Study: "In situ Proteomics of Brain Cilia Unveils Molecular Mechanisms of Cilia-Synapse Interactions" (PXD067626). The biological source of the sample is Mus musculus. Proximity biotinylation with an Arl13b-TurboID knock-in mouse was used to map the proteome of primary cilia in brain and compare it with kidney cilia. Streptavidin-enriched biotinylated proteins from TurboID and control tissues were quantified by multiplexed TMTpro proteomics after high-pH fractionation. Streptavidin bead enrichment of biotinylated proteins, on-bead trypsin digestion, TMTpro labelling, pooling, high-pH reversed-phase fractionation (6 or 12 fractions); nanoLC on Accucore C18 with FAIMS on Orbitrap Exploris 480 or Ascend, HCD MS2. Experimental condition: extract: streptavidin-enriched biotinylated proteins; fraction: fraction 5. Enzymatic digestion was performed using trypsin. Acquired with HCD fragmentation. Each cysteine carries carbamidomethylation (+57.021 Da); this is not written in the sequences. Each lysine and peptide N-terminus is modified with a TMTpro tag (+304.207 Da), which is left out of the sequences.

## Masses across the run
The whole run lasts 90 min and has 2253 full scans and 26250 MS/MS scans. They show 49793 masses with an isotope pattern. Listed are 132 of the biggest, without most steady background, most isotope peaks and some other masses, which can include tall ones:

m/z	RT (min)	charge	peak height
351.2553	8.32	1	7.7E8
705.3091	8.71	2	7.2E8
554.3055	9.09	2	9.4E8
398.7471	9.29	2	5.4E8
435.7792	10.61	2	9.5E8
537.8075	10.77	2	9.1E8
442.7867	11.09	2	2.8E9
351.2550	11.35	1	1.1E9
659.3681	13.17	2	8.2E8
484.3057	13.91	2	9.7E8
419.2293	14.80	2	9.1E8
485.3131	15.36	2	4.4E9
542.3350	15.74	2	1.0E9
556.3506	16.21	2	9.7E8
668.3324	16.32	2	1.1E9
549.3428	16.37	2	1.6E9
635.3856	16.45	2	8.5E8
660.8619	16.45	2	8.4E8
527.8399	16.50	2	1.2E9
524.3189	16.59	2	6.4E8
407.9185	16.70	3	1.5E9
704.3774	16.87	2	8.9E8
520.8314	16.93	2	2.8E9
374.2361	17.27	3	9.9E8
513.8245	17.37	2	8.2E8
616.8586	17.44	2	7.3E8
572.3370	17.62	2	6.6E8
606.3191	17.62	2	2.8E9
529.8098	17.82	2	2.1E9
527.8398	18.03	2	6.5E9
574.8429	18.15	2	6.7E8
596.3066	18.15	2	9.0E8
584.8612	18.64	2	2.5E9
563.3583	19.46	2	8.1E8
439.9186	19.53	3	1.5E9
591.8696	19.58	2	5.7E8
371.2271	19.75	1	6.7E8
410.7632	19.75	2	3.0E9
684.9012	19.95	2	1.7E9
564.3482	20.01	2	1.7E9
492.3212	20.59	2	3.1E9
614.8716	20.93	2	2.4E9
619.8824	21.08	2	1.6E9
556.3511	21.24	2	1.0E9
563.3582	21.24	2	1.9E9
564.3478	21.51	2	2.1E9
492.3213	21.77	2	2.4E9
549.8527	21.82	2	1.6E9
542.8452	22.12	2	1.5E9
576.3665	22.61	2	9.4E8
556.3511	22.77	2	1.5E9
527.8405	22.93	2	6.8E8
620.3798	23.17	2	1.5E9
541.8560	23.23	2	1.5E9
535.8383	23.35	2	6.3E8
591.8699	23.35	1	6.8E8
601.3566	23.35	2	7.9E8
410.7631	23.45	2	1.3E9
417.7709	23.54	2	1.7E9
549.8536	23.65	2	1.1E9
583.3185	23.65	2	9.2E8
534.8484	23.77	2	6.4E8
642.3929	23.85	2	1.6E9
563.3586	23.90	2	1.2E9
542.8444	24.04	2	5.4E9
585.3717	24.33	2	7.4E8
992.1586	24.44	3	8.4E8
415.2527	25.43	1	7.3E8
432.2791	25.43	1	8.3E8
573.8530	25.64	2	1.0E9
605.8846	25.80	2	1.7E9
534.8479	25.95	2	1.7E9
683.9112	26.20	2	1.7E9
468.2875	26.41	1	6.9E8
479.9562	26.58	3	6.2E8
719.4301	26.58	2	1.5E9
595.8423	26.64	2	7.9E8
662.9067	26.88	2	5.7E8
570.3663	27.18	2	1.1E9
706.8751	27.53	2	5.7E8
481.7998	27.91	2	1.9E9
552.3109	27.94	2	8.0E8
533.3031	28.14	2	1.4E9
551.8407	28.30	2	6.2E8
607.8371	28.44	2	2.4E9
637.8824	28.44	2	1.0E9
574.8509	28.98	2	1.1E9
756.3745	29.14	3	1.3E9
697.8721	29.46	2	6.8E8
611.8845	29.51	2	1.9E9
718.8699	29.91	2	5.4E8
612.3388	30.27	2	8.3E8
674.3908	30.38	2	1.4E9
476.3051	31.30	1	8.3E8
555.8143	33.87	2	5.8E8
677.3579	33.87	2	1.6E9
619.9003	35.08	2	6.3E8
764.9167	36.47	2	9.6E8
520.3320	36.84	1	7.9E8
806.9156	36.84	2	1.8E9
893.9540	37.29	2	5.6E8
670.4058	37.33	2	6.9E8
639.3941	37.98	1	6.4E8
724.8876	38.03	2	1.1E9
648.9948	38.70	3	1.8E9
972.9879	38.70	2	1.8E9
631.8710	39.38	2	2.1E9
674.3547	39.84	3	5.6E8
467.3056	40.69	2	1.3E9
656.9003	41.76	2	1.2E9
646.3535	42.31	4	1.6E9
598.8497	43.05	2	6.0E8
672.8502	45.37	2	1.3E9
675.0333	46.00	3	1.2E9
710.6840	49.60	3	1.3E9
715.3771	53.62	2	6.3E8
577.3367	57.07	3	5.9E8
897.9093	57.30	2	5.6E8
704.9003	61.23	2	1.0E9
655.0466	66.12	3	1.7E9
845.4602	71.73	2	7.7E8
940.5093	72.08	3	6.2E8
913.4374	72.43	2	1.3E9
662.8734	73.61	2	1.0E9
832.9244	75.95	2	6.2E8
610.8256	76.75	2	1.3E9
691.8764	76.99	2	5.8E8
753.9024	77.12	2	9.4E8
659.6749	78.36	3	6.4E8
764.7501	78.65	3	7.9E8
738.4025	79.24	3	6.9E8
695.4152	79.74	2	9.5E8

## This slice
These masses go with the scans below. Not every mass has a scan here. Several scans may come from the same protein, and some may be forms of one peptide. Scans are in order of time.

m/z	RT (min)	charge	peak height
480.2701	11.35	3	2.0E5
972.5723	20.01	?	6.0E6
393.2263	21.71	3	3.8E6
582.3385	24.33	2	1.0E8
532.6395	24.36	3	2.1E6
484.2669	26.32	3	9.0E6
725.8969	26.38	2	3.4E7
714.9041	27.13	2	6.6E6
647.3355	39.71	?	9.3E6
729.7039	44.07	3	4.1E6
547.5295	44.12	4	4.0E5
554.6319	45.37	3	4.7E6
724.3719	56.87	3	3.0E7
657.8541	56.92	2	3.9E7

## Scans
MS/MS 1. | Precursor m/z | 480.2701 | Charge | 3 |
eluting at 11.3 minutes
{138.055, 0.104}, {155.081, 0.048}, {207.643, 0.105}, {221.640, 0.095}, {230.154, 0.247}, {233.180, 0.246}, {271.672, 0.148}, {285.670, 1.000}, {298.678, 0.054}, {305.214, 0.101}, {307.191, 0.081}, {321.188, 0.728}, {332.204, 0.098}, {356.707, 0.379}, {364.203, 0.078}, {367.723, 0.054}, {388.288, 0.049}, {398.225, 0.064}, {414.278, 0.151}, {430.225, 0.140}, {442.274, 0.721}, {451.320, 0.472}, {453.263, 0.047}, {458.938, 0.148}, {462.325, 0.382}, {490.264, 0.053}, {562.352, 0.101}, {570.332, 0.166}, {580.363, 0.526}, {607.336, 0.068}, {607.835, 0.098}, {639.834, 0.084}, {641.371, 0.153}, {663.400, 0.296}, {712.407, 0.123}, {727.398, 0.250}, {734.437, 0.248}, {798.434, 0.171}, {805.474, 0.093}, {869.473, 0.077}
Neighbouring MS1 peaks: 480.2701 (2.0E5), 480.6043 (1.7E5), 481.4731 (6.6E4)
Peak labels:
- 451.320: y1
- 580.363: y2
- 727.398: y3
- 364.203: y3^2
- 798.434: y4
- 869.473: y5
- 442.274: b1
- 221.640: b1^2
- 570.332: b2
- 285.670: b2^2
- 641.371: b3
- 321.188: b3^2
- 712.407: b4
- 356.707: b4^2
- 430.225: b5^2
- 562.352: y2-H2O
- 663.400: y3-CH4SO
- 332.204: y3-CH4SO^2
- 734.437: y4-CH4SO
- 805.474: y5-CH4SO
- 490.264: y6-H2O^2
- 414.278: a1
- 458.938: precursor-CH4SO^3
- 305.214: whole tag
Putative IDs:
#1 HQAAM[Oxidation]EK (99%)

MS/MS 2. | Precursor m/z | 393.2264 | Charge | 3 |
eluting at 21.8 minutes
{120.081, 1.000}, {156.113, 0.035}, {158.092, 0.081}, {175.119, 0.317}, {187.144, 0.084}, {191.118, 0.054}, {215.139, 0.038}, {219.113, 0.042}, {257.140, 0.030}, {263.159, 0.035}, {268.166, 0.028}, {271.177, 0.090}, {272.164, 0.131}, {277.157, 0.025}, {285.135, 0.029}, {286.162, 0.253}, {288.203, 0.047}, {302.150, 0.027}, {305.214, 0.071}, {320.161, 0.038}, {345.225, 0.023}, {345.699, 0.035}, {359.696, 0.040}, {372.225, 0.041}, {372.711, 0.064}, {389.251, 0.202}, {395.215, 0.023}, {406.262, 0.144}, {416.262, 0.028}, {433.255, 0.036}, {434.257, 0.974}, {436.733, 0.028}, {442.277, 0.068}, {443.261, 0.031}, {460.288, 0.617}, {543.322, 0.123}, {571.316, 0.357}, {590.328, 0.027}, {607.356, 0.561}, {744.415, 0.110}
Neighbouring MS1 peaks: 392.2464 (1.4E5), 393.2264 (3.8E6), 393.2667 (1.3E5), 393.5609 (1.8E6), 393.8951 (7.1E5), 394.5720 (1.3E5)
Peak labels:
- 175.119: y1
- 288.203: y2
- 389.251: y3
- 460.288: y4
- 607.356: y5
- 744.415: y6
- 372.711: y6^2
- 434.257: b1
- 571.316: b2
- 286.162: b2^2
- 359.696: b3^2
- 395.215: b4^2
- 158.092: y1-NH3
- 271.177: y2-NH3
- 372.225: y3-NH3
- 442.277: y4-H2O
- 443.261: y4-NH3
- 590.328: y5-NH3
- 277.157: b2-H2O^2
- 436.733: b5-H2O^2
- 406.262: a1
- 543.322: a2
- 187.144: internal-TI-CO
- 191.118: internal-FA-CO
- 215.139: internal-TI
- 219.113: internal-FA
- 257.140: internal-HF-CO
- 285.135: internal-HF
- 302.150: internal-FAT-H2O
- 320.161: internal-FAT
- 120.081: imm(F)
- 305.214: whole tag
Putative IDs:
#1 EHFATIR (99%)

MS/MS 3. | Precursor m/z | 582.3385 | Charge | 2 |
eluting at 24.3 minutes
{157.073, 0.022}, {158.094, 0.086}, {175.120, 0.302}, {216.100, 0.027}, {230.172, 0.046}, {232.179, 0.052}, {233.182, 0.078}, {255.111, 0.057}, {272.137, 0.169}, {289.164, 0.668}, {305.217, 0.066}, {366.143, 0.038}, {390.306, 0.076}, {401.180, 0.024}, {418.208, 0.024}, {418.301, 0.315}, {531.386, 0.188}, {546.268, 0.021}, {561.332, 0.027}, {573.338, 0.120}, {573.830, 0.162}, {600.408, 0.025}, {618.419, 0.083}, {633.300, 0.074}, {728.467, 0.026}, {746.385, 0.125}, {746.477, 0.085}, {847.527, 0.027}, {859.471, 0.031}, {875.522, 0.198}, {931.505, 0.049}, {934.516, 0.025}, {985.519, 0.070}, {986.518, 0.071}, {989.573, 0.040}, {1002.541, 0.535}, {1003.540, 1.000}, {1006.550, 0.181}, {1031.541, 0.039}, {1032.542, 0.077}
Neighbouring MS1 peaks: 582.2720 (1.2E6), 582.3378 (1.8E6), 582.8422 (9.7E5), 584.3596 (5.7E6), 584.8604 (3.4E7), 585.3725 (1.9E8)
Peak labels:
- 175.120: y1
- 289.164: y2
- 418.208: y3
- 546.268: y4
- 633.300: y5
- 746.385: y6
- 418.301: b1
- 531.386: b2
- 618.419: b3
- 746.477: b4
- 875.522: b5
- 989.573: b6
- 158.094: y1-NH3
- 272.137: y2-NH3
- 401.180: y3-NH3
- 600.408: b3-H2O
- 728.467: b4-H2O
- 390.306: a1
- 847.527: a5
- 573.338: precursor-H2O^2
- 573.830: precursor-NH3^2
- 216.100: internal-SQ
- 305.217: whole tag
Putative IDs:
#1 LLSQENR (99%)

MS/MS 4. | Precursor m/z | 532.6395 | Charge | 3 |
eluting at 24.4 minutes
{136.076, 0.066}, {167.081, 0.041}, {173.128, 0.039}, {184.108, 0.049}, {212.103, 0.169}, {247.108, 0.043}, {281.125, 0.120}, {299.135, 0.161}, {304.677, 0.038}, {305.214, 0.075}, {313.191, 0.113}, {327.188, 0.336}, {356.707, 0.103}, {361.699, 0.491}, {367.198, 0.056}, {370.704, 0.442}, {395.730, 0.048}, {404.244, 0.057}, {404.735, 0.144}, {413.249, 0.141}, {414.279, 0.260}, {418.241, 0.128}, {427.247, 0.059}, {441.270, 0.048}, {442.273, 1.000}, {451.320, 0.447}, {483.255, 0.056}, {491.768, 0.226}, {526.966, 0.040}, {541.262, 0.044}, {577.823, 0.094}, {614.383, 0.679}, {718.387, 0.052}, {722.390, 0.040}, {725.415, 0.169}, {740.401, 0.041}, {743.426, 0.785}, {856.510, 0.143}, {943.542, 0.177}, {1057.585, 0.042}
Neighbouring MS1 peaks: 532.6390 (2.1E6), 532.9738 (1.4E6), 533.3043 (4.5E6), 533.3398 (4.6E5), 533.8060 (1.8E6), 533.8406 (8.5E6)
Peak labels:
- 451.320: y1
- 614.383: y2
- 743.426: y3
- 856.510: y4
- 943.542: y5
- 1057.585: y6
- 577.823: y7^2
- 442.273: b1
- 327.188: b3^2
- 740.401: b4
- 370.704: b4^2
- 427.247: b5^2
- 491.768: b6^2
- 725.415: y3-H2O
- 722.390: b4-H2O
- 361.699: b4-H2O^2
- 418.241: b5-H2O^2
- 483.255: b6-NH3^2
- 414.279: a1
- 526.966: precursor-NH3^3
- 184.108: internal-PN-CO
- 212.103: internal-PN
- 281.125: internal-PNS-H2O
- 299.135: internal-PNS
- 541.262: internal-PNSIE
- 136.076: imm(Y)
- 305.214: whole tag
Putative IDs:
#1 HPNSIEYK (99%)

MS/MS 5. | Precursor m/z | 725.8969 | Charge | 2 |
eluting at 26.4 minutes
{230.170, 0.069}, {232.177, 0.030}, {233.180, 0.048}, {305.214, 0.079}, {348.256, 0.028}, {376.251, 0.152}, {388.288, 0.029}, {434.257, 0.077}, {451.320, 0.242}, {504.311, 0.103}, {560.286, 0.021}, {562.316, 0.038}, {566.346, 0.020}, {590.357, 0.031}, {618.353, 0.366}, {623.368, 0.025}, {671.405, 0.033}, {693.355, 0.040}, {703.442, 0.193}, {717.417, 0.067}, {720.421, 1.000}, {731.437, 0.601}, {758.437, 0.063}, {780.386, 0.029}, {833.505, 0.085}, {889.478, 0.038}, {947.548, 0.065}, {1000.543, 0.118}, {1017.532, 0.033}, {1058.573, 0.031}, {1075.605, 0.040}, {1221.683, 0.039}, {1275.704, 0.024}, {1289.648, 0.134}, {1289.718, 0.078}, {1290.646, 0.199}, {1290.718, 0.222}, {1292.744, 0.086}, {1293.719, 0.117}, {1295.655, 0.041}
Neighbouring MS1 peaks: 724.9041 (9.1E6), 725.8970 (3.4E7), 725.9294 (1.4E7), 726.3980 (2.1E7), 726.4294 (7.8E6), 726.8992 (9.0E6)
Peak labels:
- 451.320: y1
- 671.405: y3
- 758.437: y4
- 889.478: y5
- 1017.532: y6
- 434.257: b1
- 562.316: b2
- 693.355: b3
- 780.386: b4
- 305.214: whole tag
Putative IDs:
#1 EQMSGYK (90%)

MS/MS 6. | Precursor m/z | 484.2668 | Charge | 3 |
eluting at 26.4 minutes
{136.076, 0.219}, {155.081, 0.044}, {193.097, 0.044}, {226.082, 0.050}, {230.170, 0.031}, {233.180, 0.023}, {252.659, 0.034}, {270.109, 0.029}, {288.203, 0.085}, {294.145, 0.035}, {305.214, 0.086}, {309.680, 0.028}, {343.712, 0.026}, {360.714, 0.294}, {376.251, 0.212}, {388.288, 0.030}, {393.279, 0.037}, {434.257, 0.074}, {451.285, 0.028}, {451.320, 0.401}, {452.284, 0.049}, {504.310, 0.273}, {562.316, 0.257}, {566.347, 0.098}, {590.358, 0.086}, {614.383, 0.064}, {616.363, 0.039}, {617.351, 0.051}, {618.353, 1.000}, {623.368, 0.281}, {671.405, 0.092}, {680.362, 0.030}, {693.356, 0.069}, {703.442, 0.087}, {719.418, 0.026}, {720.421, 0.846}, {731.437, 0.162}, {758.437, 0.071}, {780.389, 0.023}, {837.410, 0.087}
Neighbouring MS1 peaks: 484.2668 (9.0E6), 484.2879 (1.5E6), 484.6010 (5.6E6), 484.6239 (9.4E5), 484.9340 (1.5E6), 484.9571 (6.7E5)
Same neutral mass as scan 5, at another charge and at about the same time. Shared peaks include that scan's b1, b2, b3, b4, y1, y3 and y4.
Peak labels:
- 451.320: y1
- 614.383: y2
- 671.405: y3
- 758.437: y4
- 434.257: b1
- 562.316: b2
- 693.356: b3
- 780.389: b4
- 837.410: b5
- 136.076: imm(Y)
- 305.214: whole tag
Putative IDs:
#1 EQMSGYK (99%)

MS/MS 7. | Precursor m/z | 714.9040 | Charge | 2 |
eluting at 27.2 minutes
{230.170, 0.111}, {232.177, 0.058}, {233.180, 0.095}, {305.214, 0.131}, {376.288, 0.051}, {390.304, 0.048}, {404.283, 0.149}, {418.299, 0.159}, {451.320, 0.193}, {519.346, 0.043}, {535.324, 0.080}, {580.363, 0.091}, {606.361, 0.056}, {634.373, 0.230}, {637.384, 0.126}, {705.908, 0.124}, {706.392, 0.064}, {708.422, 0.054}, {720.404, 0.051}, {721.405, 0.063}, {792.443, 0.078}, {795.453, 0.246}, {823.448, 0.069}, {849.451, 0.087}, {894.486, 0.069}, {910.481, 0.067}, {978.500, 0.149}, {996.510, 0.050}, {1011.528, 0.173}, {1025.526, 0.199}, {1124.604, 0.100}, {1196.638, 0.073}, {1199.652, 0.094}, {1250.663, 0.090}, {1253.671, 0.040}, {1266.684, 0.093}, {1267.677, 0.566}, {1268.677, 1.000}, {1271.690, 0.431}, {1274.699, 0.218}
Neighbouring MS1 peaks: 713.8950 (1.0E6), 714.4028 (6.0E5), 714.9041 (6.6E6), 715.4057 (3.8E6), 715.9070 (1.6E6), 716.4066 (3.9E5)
Peak labels:
- 451.320: y1
- 580.363: y2
- 823.448: y4
- 894.486: y5
- 1025.526: y6
- 404.283: b1
- 535.324: b2
- 606.361: b3
- 720.404: b4
- 849.451: b5
- 376.288: a1
- 706.392: precursor-NH3^2
- 305.214: whole tag
Putative IDs:
#1 VMANEEK (99%)

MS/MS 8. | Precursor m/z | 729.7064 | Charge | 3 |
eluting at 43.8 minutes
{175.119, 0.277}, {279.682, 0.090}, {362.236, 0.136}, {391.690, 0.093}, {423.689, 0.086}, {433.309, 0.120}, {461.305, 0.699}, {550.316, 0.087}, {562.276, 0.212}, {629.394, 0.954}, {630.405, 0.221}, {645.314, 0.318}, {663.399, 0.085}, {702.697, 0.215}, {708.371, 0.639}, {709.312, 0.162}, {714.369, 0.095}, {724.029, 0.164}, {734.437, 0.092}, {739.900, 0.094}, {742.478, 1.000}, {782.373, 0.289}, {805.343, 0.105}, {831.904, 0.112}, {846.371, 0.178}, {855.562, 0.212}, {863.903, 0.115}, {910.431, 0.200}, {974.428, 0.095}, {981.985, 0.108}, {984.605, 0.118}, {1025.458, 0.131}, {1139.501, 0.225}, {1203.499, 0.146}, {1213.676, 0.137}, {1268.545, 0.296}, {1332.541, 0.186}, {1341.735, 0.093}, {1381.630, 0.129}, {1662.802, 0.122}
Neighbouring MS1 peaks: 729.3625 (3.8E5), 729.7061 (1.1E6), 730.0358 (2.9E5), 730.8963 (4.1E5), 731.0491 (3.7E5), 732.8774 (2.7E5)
Peak labels:
- 175.119: y1
- 562.276: y4
- 709.312: y5
- 846.371: y6
- 423.689: y6^2
- 974.428: y7
- 1203.499: y9
- 1332.541: y10
- 863.903: y14^2
- 362.236: b1
- 461.305: b2
- 629.394: b4
- 742.478: b5
- 855.562: b6
- 984.605: b7
- 1213.676: b9
- 1341.735: b10
- 739.900: b11^2
- 645.314: y5-CH4SO
- 782.373: y6-CH4SO
- 391.690: y6-CH4SO^2
- 910.431: y7-CH4SO
- 1025.458: y8-CH4SO
- 1139.501: y9-CH4SO
- 1268.545: y10-CH4SO
- 1381.630: y11-CH4SO
- 1662.802: y14-CH4SO
- 831.904: y14-CH4SO^2
- 433.309: a2
- 708.371: precursor-CH4SO^3
- 724.029: precursor-NH3^3
Putative IDs:
#1 GVPALIENDQHM[Oxidation]NCIR (99%)

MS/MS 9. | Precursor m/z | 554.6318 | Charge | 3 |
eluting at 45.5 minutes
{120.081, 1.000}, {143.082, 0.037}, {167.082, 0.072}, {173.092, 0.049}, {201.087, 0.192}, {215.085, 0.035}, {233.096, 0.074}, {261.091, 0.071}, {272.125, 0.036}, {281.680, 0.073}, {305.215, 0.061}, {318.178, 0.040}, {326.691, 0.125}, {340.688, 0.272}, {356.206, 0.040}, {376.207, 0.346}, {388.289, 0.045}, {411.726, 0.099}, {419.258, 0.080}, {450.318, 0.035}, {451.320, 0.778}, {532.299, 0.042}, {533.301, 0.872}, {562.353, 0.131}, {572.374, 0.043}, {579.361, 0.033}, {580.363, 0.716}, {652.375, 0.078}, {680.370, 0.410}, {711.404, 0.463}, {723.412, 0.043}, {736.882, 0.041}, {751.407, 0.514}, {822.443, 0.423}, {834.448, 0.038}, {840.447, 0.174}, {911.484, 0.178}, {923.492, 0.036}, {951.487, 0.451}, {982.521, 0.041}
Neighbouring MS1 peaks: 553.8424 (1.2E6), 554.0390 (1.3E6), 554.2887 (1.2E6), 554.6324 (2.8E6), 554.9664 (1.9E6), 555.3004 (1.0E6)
Peak labels:
- 451.320: y1
- 580.363: y2
- 711.404: y3
- 356.206: y3^2
- 840.447: y4
- 911.484: y5
- 982.521: y6
- 419.258: b1
- 533.301: b2
- 680.370: b3
- 751.407: b4
- 822.443: b5
- 951.487: b6
- 562.353: y2-H2O
- 281.680: y2-H2O^2
- 411.726: y4-H2O^2
- 652.375: a3
- 723.412: a4
- 923.492: a6
- 143.082: internal-AA
- 173.092: internal-AE-CO
- 201.087: internal-AE
- 233.096: internal-EM-CO
- 261.091: internal-EM
- 272.125: internal-AAE
- 120.081: imm(F)
- 305.215: whole tag
Putative IDs:
#1 NNFAAEMEK (99%)

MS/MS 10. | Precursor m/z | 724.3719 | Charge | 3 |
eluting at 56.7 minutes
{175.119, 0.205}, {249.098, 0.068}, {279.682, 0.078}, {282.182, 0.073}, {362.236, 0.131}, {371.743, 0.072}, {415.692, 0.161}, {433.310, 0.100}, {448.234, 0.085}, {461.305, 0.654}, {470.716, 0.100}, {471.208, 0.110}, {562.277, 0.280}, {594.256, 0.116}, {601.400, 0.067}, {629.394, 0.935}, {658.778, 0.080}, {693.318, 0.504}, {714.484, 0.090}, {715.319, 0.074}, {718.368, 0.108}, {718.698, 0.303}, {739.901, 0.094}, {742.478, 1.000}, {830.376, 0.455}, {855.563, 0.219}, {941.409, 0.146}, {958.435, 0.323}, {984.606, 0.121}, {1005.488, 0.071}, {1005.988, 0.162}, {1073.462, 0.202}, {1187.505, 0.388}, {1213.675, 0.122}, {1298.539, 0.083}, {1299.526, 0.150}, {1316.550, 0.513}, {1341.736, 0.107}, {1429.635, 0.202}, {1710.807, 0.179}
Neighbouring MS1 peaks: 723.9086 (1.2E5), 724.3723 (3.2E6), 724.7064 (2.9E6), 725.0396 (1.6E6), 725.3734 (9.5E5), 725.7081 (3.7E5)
Compared with scan 8, the neutral mass is about 16.00 Da lighter. Recurring here: that scan's b5, b6, b7, b9, b10, b11^2, y1 and y4. Shifted by that mass, divided by the ion's charge: scan 8's y5 to 693.318, y6 to 830.376, y6^2 to 415.692, y7 to 958.435, y9 to 1187.505.
Peak labels:
- 175.119: y1
- 448.234: y3
- 562.277: y4
- 693.318: y5
- 830.376: y6
- 415.692: y6^2
- 958.435: y7
- 1073.462: y8
- 1187.505: y9
- 594.256: y9^2
- 1316.550: y10
- 658.778: y10^2
- 1429.635: y11
- 715.319: y11^2
- 1710.807: y14
- 362.236: b1
- 461.305: b2
- 629.394: b4
- 742.478: b5
- 855.563: b6
- 984.606: b7
- 1213.675: b9
- 1341.736: b10
- 739.901: b11^2
- 941.409: y7-NH3
- 471.208: y7-NH3^2
- 1298.539: y10-H2O
- 1299.526: y10-NH3
- 433.310: a2
- 601.400: a4
- 714.484: a5
- 718.368: precursor-H2O^3
- 718.698: precursor-NH3^3
- 282.182: internal-PAL
Putative IDs:
#1 GVPALIENDQHMNCIR (99%)

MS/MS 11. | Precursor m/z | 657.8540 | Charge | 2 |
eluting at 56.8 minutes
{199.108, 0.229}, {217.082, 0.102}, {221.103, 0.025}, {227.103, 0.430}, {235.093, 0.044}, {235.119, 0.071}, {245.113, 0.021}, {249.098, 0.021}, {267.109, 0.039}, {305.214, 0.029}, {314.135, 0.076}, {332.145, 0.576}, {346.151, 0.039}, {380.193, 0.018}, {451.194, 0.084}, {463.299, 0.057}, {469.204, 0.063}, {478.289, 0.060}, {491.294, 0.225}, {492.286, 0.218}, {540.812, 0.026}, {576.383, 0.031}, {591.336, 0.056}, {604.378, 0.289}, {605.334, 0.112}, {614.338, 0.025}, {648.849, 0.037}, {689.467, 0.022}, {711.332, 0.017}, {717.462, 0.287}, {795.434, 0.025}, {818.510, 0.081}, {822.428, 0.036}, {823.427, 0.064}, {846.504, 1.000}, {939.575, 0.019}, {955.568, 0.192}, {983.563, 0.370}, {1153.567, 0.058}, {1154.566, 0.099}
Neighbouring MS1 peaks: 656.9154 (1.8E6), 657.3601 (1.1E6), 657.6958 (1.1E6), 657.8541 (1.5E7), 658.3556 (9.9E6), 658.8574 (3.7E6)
Peak labels:
- 235.093: y2
- 332.145: y3
- 469.204: y4
- 711.332: y6
- 491.294: b1
- 604.378: b2
- 717.462: b3
- 846.504: b4
- 983.563: b5
- 492.286: b5^2
- 540.812: b6^2
- 605.334: b7^2
- 217.082: y2-H2O
- 314.135: y3-H2O
- 451.194: y4-H2O
- 463.299: a1
- 576.383: a2
- 689.467: a3
- 818.510: a4
- 955.568: a5
- 648.849: precursor-H2O^2
- 199.108: internal-PE-CO
- 227.103: internal-PE
- 235.119: internal-HP
- 249.098: internal-EH-H2O
- 267.109: internal-EH
- 380.193: internal-LEH
- 305.214: whole tag
Putative IDs:
#1 WILEHPES (99%)

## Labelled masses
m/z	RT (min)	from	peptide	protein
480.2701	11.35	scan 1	HQAAM[Oxidation]EK	Taok1
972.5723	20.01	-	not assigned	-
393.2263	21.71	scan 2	EHFATIR	Taok1
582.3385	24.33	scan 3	LLSQENR	Agl
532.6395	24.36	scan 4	HPNSIEYK	Taok1
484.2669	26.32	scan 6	EQMSGYK	Taok1 (or a close relative)
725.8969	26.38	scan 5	EQMSGYK	Taok1 (or a close relative)
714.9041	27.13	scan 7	VMANEEK	Taok1
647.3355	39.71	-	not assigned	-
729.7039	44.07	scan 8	GVPALIENDQHM[Oxidation]NCIR	Agl
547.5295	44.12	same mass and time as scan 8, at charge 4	GVPALIENDQHM[Oxidation]NCIR	Agl
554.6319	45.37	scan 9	NNFAAEMEK	Taok1
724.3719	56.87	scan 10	GVPALIENDQHMNCIR	Agl
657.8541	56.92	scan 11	WILEHPES	Agl

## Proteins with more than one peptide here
- Scans 1, 2, 4, 5, 6, 7 and 9: 6 peptides of Serine/threonine-protein kinase TAO1 (Taok1, Q5F2E8). These scans cover residues 85-92, 436-442, 462-468, 505-513, 518-524 and 528-534 of its 1001 residues. 1 of the peptides could also come from a close relative.
- Scans 3, 8, 10 and 11: 3 peptides of Glycogen debranching enzyme (Agl, F8VPN4). These scans cover residues 227-234, 270-285 and 316-322 of its 1532 residues.